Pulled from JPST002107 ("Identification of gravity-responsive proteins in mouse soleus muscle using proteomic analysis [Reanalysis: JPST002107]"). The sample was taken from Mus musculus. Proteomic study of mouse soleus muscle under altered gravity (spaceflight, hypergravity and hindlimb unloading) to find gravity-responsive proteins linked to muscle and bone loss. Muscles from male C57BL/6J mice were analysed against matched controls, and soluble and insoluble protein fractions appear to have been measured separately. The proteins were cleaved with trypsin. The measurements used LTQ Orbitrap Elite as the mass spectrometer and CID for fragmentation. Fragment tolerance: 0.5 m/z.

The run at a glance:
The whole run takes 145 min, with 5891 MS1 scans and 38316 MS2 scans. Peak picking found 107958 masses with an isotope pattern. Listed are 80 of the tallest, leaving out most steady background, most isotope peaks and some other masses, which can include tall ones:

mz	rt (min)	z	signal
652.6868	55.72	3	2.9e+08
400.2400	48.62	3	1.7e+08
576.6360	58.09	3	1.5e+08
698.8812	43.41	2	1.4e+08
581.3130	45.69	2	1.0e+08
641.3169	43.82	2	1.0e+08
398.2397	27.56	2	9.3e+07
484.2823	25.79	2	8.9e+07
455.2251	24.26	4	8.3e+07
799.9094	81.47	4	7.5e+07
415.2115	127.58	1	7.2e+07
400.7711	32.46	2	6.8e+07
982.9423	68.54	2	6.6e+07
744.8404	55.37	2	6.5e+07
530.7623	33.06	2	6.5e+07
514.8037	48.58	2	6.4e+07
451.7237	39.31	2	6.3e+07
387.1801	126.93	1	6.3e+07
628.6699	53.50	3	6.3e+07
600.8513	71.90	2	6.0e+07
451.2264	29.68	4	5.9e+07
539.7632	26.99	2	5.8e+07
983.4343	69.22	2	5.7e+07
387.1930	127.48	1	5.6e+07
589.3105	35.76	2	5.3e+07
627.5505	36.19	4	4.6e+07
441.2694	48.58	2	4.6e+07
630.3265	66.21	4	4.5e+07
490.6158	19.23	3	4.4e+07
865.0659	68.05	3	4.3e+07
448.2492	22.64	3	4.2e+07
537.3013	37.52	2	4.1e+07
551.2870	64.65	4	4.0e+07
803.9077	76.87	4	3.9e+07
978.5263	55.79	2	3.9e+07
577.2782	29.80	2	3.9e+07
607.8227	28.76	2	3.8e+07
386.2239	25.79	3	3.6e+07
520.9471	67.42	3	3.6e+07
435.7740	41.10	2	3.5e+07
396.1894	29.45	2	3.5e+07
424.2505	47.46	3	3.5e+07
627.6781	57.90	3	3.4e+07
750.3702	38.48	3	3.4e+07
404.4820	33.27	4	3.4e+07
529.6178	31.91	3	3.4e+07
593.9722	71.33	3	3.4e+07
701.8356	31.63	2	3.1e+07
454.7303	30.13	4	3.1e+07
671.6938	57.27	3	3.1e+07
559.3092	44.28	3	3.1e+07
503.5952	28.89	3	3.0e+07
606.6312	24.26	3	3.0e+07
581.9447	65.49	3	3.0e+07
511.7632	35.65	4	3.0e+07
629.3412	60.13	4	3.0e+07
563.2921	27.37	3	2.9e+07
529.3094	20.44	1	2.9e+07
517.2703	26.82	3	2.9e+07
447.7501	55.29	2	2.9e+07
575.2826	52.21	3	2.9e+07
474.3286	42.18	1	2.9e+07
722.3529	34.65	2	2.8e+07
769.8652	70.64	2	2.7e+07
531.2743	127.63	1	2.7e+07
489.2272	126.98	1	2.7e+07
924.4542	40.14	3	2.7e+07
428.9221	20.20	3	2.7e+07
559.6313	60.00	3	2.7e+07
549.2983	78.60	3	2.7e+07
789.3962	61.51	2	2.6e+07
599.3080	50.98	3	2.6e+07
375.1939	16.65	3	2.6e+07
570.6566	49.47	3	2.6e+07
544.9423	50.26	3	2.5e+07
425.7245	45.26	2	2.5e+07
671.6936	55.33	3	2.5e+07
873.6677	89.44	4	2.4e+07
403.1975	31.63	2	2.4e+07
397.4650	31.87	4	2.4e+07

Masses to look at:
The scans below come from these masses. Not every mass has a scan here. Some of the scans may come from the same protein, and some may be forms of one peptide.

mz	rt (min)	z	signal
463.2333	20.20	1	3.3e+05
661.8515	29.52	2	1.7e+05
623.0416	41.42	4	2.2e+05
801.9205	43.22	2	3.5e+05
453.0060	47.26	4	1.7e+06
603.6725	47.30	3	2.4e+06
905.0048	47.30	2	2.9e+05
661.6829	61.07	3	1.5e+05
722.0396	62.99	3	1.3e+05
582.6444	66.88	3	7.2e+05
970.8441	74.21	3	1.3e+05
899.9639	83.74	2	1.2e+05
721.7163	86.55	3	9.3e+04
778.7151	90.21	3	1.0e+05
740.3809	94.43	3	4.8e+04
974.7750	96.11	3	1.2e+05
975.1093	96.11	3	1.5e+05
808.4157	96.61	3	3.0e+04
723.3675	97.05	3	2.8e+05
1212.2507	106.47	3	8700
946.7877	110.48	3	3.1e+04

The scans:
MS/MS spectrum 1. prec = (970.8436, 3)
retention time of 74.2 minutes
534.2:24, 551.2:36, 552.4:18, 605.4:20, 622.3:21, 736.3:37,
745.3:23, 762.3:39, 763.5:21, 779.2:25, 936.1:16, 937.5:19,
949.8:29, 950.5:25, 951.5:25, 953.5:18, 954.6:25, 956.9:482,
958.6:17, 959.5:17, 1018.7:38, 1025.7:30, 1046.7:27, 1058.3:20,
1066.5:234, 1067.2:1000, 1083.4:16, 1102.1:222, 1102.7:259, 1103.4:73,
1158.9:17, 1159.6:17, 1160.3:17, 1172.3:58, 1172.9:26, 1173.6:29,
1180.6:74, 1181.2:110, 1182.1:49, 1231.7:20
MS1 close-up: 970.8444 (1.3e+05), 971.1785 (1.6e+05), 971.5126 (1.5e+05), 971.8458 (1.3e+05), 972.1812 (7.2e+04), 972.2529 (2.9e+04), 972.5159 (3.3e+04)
Possible identities:
  YSSNVR[Deamidated]APPPVAYNPIHSPSYPLAAIK, probability 0.35
Source protein: Synaptopodin-2 (Synpo2, Q91YE8), if the peptide is right
Explained peaks: b5-17 = 534.2, b5 = 551.2, b7-17 = 762.3, b7-17 isotope = 763.5, b7 = 779.2, y10 = 1046.7, y20^2 = 1066.5, y21^2 = 1102.1, y22^2 = 1180.6

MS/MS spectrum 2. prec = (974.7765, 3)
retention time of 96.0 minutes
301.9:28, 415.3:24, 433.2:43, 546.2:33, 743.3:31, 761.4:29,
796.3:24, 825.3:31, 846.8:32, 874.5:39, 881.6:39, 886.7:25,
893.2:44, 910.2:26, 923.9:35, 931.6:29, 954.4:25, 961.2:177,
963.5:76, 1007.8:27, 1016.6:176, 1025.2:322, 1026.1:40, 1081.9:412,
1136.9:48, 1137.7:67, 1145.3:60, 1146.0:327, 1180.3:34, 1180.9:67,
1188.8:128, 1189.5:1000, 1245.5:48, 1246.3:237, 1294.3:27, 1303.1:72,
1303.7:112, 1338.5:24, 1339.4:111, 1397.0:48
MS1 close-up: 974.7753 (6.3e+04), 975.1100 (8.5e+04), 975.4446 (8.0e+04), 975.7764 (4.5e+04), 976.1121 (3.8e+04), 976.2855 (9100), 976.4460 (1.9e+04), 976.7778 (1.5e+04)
Possible identities:
  MDADLSQLQTEVEEAVQEC[Carbamidomethyl]RNAEEK, probability 0.90
Source protein: Myosin-7 (Myh7, Q91Z83)
Explained peaks: b4-18 = 415.3, b4 = 433.2, b5 = 546.2, b7-18 = 743.3, b7 = 761.4, y13^2 = 796.3, b8 = 874.5, y16^2 = 961.2, y17^2 = 1025.2, y18^2 = 1081.9, y19^2 = 1146.0, y20^2 = 1189.5, y22-18^2 = 1294.3, y22^2 = 1303.1, y23^2 = 1338.5

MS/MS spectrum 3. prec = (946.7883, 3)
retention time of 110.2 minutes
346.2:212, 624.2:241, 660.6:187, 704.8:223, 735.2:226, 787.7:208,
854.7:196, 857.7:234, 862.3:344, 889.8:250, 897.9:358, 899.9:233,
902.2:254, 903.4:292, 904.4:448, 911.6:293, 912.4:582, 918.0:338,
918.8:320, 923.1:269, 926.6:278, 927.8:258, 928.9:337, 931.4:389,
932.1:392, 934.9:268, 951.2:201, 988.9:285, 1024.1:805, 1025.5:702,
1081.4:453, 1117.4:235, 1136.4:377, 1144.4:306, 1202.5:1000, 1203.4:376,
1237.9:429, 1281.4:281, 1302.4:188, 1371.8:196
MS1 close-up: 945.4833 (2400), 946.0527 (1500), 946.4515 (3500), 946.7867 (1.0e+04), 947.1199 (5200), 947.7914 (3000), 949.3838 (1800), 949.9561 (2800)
Possible identities:
  [Carbamyl]-SFSADQIADFKEAFLLFDRTGEC[Carbamidomethyl]K, probability 0.30
Source protein: a variant or close relative of Myosin light chain 1/3, skeletal muscle isoform (Myl1, P05977), if the peptide is right
Explained peaks: y22^3 = 854.7, y14^2 or b15^2 = 857.7, y15^2 = 931.4, y16^2 = 988.9, y17^2 = 1024.1, y19^2 = 1144.4, y20^2 or b21^2 = 1202.5, y21^2 = 1237.9, y22^2 = 1281.4

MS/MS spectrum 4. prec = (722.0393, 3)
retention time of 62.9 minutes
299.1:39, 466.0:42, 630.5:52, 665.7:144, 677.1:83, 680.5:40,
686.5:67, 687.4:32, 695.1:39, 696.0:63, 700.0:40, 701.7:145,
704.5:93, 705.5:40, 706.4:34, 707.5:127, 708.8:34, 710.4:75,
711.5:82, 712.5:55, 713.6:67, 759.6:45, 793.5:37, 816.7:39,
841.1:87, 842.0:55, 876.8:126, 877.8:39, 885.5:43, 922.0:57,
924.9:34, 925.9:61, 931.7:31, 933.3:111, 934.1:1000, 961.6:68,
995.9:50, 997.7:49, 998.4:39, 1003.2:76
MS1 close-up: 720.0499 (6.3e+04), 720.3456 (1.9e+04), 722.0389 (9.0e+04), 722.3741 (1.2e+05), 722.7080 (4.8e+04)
Possible identities:
  [Carbamidomethyl]-LKNAYEESLEHLETFKR, probability 0.65
  LK[Carbamidomethyl]NAYEESLEHLETFKR, probability 0.20
Source protein: Myosin-7 (Myh7, Q91Z83) (or a close relative)
Explained peaks (best match): b2 = 299.1, y16^3 = 665.7, y5 = 680.5, y11^2 = 695.1, y6 = 793.5, y13^2 = 841.1, y14^2 = 876.8, b15^2 = 931.7, y15^2 = 933.3, y16^2 = 997.7

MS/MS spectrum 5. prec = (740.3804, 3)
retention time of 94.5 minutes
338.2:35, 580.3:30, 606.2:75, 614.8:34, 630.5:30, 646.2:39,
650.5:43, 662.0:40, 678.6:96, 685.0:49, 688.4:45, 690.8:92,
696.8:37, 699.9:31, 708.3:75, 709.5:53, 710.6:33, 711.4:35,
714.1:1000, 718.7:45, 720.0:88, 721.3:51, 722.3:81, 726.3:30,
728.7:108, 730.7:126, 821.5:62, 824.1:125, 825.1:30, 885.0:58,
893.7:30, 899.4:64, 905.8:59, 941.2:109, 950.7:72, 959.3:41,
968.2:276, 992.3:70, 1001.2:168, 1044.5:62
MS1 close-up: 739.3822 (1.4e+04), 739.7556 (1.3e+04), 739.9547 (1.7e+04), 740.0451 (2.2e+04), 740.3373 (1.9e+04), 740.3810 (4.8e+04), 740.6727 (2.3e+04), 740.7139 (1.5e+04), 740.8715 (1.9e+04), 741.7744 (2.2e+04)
Possible identities:
  LAVPDSKC[Carbamidomethyl]VYTYIQELYR via the M+1 peak, probability 0.85
Source protein: Smoothelin-like protein 1 (Smtnl1, Q99LM3)
Explained peaks: y2 = 338.2, y4 = 580.3, y5 = 708.3, b7 = 711.4, y6 = 821.5, b16^2 = 941.2, y15^2 = 968.2

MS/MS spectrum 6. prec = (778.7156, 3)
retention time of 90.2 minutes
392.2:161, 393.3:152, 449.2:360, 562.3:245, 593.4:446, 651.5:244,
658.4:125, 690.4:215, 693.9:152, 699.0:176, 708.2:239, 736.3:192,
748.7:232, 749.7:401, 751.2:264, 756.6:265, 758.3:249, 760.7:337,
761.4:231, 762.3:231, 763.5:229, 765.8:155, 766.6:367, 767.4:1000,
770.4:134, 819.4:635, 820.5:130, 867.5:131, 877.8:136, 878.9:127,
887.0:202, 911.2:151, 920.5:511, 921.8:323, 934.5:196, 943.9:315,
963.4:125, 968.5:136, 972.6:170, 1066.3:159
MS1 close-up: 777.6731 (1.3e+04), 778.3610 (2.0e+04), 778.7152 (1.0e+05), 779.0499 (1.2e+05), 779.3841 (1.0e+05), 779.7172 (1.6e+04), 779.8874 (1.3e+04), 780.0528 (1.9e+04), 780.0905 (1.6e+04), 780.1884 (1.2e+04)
Possible identities:
  EN[Deamidated]KNLQEEISDLTEQLGSTGK, probability 0.40
  ENKN[Deamidated]LQEEISDLTEQLGSTGK, probability 0.40
  ENKNLQ[Deamidated]EEISDLTEQLGSTGK, probability 0.15
Source protein: Myosin-7 (Myh7, Q91Z83)
Explained peaks (best match): y4 = 392.2, y5 = 449.2, y6 = 562.3, b11^2 = 651.5, y7 = 690.4, b12-18^2 = 699.0, b12^2 = 708.2, b13^2 = 758.3, y8 = 819.4, y8 isotope = 820.5, b15^2 = 887.0, y9 = 920.5, b16-18^2 = 934.5, b16^2 = 943.9, b8-18 = 968.5

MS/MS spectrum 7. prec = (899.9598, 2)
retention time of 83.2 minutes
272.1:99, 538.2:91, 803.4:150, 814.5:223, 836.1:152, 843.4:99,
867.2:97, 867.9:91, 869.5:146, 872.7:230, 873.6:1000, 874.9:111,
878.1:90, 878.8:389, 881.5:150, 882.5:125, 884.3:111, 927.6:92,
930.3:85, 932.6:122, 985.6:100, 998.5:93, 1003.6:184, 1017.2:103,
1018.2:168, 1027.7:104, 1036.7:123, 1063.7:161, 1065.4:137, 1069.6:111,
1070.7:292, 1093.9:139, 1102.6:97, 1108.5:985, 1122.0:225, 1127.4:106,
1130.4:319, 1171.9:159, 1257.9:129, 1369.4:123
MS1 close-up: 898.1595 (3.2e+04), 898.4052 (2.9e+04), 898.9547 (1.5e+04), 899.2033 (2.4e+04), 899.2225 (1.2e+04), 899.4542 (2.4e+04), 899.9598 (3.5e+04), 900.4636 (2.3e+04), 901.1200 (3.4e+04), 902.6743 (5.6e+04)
Possible identities:
  IIQAGC[Carbamidomethyl]SAAIYLSERF, probability 0.90
Source protein: NADPH-dependent 3-demethoxyubiquinone 3-hydroxylase, mitochondrial (Coq7, P97478)
Explained peaks: y4 = 538.2, y6 = 814.5, y15^2 = 843.4, b9 = 872.7, y7 = 927.6, b10 = 985.6, y8 = 998.5, y9 = 1069.6

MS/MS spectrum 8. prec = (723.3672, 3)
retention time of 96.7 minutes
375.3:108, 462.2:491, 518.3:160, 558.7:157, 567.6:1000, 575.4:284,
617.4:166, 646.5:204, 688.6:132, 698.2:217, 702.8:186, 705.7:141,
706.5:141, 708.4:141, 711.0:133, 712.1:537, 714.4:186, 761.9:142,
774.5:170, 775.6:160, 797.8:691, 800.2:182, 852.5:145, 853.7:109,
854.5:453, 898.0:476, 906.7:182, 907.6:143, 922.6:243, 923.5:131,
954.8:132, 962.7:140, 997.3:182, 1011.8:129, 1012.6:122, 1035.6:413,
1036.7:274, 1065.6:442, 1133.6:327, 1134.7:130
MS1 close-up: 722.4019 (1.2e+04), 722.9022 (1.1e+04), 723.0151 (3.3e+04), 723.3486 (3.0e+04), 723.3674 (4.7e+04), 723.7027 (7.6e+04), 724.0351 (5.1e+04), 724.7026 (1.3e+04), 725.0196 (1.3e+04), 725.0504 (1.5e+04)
Possible identities:
  KIEFEQFLPMMQAISNNK, probability 0.99
Source protein: Myosin light chain 1/3, skeletal muscle isoform (Myl1, P05977)
Explained peaks: y3 = 375.3, y4 = 462.2, b4 = 518.3, y10^2 = 567.6, y5 = 575.4, y6 = 646.5, y12-18^2 = 688.6, b11^2 = 698.2, b12^2 or y13^2 = 761.9, y7 = 774.5, b13^2 = 797.8, b7 = 922.6, b7 isotope = 923.5, b16^2 = 954.8, b17^2 or y17-18^2 = 1011.8, b8 = 1035.6, y10 = 1133.6, y10 isotope = 1134.7

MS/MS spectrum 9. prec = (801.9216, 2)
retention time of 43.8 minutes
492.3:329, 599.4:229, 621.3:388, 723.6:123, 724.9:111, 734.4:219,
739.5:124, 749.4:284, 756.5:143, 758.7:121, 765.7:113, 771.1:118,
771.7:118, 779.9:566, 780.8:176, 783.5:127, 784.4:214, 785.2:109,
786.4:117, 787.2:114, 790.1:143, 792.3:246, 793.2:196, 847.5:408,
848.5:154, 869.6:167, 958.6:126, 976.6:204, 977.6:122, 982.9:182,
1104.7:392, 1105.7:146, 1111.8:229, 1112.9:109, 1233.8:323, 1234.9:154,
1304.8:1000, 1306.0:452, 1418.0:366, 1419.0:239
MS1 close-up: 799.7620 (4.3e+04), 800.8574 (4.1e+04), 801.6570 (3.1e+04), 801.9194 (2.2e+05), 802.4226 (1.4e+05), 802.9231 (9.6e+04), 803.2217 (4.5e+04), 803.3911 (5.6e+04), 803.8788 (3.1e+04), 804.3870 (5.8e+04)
Possible identities:
  [Carbamidomethyl]-KLAEQELIETSER, probability 0.50
  K[Carbamidomethyl]LAEQELIETSER, probability 0.40
Source protein: Myosin-7 (Myh7, Q91Z83) (or a close relative)
Explained peaks (best match): y4 = 492.3, a5 = 599.4, y5 = 621.3, y6 = 734.4, b6-17 = 739.5, b6 = 756.5, y7 = 847.5, y7 isotope = 848.5, b7 = 869.6, y8-18 = 958.6, y8 = 976.6, y8 isotope = 977.6, y9 = 1104.7, y9 isotope = 1105.7, b9 = 1111.8, b9 isotope = 1112.9, y10 = 1233.8, y10 isotope = 1234.9, y11 = 1304.8, y11 isotope = 1306.0, y12 = 1418.0, y12 isotope = 1419.0

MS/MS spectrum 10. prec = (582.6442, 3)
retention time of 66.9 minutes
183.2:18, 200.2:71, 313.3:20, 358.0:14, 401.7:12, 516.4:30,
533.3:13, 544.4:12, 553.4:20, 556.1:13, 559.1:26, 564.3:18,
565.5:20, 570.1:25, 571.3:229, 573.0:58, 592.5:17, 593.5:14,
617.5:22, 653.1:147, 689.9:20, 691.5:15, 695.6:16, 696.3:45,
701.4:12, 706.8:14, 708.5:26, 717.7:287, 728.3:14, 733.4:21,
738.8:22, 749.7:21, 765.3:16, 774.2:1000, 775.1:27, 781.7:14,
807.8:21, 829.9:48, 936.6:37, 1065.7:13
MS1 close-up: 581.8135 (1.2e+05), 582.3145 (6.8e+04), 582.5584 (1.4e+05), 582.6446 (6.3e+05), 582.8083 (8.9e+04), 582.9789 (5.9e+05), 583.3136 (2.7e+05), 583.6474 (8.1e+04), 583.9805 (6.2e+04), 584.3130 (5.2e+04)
Possible identities: unassigned

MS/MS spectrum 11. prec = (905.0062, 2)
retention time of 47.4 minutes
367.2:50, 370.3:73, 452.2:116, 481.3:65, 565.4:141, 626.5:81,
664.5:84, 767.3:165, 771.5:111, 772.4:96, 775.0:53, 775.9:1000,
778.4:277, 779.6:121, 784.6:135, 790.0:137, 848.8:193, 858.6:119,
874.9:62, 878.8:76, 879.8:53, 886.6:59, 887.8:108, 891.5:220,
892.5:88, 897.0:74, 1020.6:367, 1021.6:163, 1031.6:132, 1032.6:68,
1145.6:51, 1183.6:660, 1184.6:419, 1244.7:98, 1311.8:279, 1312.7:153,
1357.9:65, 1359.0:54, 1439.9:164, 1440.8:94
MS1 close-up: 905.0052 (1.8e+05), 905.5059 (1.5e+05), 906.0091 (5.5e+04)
Possible identities:
  LKQQKYEINVLYNR, probability 0.99
Source protein: Troponin T, slow skeletal muscle (Tnnt1, O88346)
Explained peaks: b3 = 370.3, y3 = 452.2, b4-17 = 481.3, y4 = 565.4, b5 = 626.5, y5 = 664.5, b6-18 = 771.5, y12-18^2 = 775.9, y6 = 778.4, y12^2 = 784.6, y13^2 = 848.8, y7 = 891.5, y7 isotope = 892.5, precursor-17^2 = 897.0, y8 = 1020.6, y8 isotope = 1021.6, b8 = 1031.6, b8 isotope = 1032.6, b9 = 1145.6, y9 = 1183.6, y9 isotope = 1184.6, b10 = 1244.7, y10 = 1311.8, y10 isotope = 1312.7, b11 = 1357.9, b11 isotope = 1359.0, y11 = 1439.9, y11 isotope = 1440.8

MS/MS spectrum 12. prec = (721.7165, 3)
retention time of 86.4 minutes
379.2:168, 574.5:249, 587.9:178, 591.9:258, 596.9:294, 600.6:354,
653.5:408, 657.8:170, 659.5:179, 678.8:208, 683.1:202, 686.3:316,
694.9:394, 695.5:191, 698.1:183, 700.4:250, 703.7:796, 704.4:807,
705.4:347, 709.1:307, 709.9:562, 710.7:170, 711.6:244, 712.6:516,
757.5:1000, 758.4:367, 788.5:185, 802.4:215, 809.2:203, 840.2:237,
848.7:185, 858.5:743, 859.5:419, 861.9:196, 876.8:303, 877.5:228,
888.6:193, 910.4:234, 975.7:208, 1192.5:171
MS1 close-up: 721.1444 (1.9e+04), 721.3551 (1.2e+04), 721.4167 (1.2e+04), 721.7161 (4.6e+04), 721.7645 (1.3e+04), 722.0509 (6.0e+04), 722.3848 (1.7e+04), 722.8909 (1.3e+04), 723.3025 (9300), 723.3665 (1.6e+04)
Possible identities:
  EAWDAGKFASEITPITISVK, probability 0.90
Source protein: Acetyl-CoA acetyltransferase, mitochondrial (Acat1, Q8QZT1)
Explained peaks: y7^2 = 379.2, b11-18^2 = 587.9, b11^2 = 596.9, b12^2 = 653.5, y19^3 = 678.8, y13^2 or b13^2 = 703.7, y7 = 757.5, b15^2 = 809.2, y8 = 858.5, a8 = 877.5, b11 = 1192.5

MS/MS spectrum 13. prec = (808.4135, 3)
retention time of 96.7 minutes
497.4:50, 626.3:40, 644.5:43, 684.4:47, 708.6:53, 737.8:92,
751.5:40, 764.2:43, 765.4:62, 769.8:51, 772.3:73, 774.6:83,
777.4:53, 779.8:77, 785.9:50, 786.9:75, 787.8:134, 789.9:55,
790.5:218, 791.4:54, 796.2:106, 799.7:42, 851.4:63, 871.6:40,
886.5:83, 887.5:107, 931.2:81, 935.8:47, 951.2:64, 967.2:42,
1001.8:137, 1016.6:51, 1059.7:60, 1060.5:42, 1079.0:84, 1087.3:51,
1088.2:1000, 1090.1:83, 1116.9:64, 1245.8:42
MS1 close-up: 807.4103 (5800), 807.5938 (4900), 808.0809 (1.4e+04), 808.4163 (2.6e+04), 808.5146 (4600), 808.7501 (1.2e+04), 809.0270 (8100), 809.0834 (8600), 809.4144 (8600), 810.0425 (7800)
Possible identities:
  TFGDTEAQVGDVLRLEC[Carbamidomethyl]VLATK via the M+1 peak, probability 0.30
  TFGDTEAQ[Deamidated]VGDVLRLEC[Carbamidomethyl]VLATK, probability 0.05
Source protein: Obscurin (Obscn, A2AAJ9), if the peptide is right
Explained peaks (best match): y13^2 = 737.8, y21^3 = 774.6, y14^2 = 786.9, y16^2 = 886.5, y17^2 = 951.2, y18^2 = 1001.8, b20^2 = 1088.2

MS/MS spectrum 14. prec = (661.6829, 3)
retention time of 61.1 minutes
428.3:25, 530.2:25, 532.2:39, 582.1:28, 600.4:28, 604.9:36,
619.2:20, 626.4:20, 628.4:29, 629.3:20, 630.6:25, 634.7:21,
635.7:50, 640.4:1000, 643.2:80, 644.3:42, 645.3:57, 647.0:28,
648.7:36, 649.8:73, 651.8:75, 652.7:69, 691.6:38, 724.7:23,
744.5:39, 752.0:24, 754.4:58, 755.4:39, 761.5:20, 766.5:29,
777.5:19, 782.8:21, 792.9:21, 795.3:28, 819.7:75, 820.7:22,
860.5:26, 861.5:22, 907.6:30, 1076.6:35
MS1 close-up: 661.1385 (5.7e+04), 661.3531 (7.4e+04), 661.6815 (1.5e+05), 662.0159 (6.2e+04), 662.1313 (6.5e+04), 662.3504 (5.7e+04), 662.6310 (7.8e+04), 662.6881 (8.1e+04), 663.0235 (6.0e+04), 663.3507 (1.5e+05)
Possible identities:
  RLGFSEEGSLYVLK[Carbamidomethyl]GDR, probability 0.30
  RLGFSEEGSLYVLKGD[Carbamidomethyl]R, probability 0.10
Source protein: Calsequestrin-2 (Casq2, O09161), if the peptide is right
Explained peaks (best match): y4 = 532.2, y5-17 = 628.4, y5 = 645.3, y6 = 744.5, y7 = 907.6, b10 = 1076.6

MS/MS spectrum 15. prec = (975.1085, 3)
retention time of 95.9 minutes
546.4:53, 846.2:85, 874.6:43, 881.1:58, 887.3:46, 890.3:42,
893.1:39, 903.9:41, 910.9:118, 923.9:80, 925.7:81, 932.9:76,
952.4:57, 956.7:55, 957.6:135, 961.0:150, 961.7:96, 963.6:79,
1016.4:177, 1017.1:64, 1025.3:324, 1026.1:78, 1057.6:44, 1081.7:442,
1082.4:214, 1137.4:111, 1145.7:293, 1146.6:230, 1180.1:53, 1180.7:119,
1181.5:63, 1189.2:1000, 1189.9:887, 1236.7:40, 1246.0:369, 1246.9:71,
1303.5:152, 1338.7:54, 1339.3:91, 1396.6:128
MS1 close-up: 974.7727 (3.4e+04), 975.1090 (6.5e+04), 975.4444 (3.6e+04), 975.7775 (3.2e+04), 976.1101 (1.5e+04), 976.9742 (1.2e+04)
Possible identities:
  MDADLSQLQTEVEEAVQEC[Carbamidomethyl]RNAEEK via the M+1 peak, probability 0.85
Source protein: Myosin-7 (Myh7, Q91Z83)
Explained peaks: b5 = 546.4, y14^2 = 846.2, b8 = 874.6, y23^3 = 893.1, y15^2 = 910.9, y16^2 = 961.0, y17-18^2 or y17-17^2 = 1016.4, y17^2 = 1025.3, y18^2 = 1081.7, y19^2 = 1145.7, y20-18^2 = 1180.1, y20^2 = 1189.2, y21-18^2 = 1236.7, y21^2 = 1246.0, y22^2 = 1303.5, y23^2 = 1338.7, y24^2 = 1396.6

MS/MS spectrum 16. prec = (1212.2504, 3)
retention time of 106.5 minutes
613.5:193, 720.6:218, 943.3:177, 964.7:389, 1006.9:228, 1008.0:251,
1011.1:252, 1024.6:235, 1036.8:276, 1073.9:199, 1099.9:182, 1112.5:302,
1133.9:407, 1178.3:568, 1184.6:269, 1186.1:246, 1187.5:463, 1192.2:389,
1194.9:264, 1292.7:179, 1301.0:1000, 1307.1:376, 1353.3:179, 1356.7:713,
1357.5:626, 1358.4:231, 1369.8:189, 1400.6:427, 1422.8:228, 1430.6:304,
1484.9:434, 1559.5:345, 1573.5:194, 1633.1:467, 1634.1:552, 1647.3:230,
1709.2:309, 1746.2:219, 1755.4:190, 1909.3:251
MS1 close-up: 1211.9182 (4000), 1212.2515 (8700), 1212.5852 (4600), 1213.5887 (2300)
Possible identities:
  KIEFEQFLPMMQAISNNKDQGGYEDFVEGLR via the M+1 peak, probability 0.35
  KIEFEQFLPMMQAISN[Deamidated]NKDQGGYEDFVEGLR, probability 0.15
  KIEFEQ[Deamidated]FLPMMQAISNNKDQGGYEDFVEGLR, probability 0.15
  KIEFEQFLPMMQAISNN[Deamidated]KDQGGYEDFVEGLR, probability 0.10
Source protein: Myosin light chain 1/3, skeletal muscle isoform (Myl1, P05977), if the peptide is right
Explained peaks (best match): y6 = 720.6, y8 = 964.7, y10 = 1184.6, y21^2 = 1186.1, y24^2 = 1356.7, y12 = 1369.8, b24^2 = 1400.6, y25^2 = 1430.6, y13 = 1484.9

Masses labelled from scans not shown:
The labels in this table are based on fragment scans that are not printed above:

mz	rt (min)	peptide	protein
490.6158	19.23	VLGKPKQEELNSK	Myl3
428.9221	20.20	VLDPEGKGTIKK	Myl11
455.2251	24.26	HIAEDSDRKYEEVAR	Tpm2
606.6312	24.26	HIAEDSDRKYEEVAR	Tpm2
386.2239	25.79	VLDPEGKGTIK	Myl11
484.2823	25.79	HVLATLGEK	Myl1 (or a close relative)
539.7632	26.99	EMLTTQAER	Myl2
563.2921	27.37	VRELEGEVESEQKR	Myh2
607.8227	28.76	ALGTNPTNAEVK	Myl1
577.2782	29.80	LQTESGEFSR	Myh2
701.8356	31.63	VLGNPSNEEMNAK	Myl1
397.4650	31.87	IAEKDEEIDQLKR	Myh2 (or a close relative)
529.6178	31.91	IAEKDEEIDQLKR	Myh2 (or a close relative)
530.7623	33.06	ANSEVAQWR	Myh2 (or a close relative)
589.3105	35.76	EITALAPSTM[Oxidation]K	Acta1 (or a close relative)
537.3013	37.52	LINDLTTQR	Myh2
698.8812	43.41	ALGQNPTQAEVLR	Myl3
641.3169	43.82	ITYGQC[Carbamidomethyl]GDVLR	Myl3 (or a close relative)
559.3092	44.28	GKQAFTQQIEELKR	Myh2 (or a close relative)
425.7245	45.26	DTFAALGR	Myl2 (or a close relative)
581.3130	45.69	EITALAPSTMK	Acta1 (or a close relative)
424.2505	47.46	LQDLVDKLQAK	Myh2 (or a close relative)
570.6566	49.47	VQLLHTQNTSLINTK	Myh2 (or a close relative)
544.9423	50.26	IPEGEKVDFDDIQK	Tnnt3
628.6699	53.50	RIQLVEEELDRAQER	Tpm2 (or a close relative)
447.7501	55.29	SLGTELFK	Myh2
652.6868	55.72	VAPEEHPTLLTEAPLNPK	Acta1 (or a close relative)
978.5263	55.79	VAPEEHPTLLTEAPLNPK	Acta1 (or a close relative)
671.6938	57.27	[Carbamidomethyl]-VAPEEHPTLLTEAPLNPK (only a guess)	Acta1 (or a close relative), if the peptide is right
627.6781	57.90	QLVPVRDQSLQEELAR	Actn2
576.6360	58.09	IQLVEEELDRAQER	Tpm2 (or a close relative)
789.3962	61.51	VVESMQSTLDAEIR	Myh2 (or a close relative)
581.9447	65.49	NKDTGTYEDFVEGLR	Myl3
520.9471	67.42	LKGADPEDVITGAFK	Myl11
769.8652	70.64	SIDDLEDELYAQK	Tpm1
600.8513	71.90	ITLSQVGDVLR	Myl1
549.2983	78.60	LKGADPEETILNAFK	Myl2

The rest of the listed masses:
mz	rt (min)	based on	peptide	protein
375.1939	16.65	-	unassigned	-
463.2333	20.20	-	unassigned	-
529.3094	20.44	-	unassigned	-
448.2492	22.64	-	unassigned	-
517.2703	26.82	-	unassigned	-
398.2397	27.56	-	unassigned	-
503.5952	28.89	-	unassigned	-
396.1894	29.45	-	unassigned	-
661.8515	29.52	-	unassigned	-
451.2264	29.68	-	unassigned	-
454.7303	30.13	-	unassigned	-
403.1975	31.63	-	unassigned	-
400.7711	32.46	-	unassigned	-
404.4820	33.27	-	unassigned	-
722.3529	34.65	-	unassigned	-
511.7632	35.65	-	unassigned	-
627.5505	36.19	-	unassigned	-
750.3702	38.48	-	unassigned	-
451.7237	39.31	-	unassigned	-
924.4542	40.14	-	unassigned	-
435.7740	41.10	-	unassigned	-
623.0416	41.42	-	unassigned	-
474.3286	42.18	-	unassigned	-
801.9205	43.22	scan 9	[Carbamidomethyl]-KLAEQELIETSER (site uncertain)	Myh7 (or a close relative)
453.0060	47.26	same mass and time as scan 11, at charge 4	LKQQKYEINVLYNR	Tnnt1
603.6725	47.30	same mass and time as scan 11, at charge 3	LKQQKYEINVLYNR	Tnnt1
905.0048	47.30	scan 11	LKQQKYEINVLYNR	Tnnt1
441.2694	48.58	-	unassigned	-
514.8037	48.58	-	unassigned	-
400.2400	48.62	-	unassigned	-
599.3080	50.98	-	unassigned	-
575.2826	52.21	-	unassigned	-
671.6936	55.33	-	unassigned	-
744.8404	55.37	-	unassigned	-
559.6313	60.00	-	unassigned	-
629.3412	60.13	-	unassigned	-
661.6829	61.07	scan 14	RLGFSEEGSLYVLK[Carbamidomethyl]GDR (only a guess)	Casq2, if the peptide is right
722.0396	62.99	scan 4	[Carbamidomethyl]-LKNAYEESLEHLETFKR (site uncertain)	Myh7 (or a close relative)
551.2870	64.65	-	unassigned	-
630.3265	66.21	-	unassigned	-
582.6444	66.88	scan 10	unassigned	-
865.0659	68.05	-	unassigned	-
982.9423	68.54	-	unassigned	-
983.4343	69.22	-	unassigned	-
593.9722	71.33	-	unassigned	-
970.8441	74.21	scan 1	YSSNVR[Deamidated]APPPVAYNPIHSPSYPLAAIK (only a guess)	Synpo2, if the peptide is right
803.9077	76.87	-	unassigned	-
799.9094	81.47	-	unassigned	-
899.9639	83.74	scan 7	IIQAGC[Carbamidomethyl]SAAIYLSERF	Coq7
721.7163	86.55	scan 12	EAWDAGKFASEITPITISVK	Acat1
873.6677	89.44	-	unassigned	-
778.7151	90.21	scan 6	EN[Deamidated]KNLQEEISDLTEQLGSTGK (site uncertain)	Myh7
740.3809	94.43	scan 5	LAVPDSKC[Carbamidomethyl]VYTYIQELYR via the M+1 peak	Smtnl1
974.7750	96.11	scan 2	MDADLSQLQTEVEEAVQEC[Carbamidomethyl]RNAEEK	Myh7
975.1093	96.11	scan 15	MDADLSQLQTEVEEAVQEC[Carbamidomethyl]RNAEEK via the M+1 peak	Myh7
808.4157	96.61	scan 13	TFGDTEAQVGDVLRLEC[Carbamidomethyl]VLATK via the M+1 peak (only a guess)	Obscn, if the peptide is right
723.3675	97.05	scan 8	KIEFEQFLPMMQAISNNK	Myl1
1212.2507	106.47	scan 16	KIEFEQFLPMMQAISNNKDQGGYEDFVEGLR via the M+1 peak (only a guess)	Myl1, if the peptide is right
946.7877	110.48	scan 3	[Carbamyl]-SFSADQIADFKEAFLLFDRTGEC[Carbamidomethyl]K (only a guess)	a variant or close relative of Myl1, if the peptide is right
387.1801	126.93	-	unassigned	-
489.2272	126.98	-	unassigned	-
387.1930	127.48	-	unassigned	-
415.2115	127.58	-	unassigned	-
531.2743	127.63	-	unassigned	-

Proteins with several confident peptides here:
- Scans 2, 4, 6, 9 and 15: 4 peptides of Myosin-7 (Myh7, Q91Z83). These scans cover residues 1484-1521, 1700-1712 and 1730-1754 of its 1935 residues. 2 of the peptides could also come from a close relative.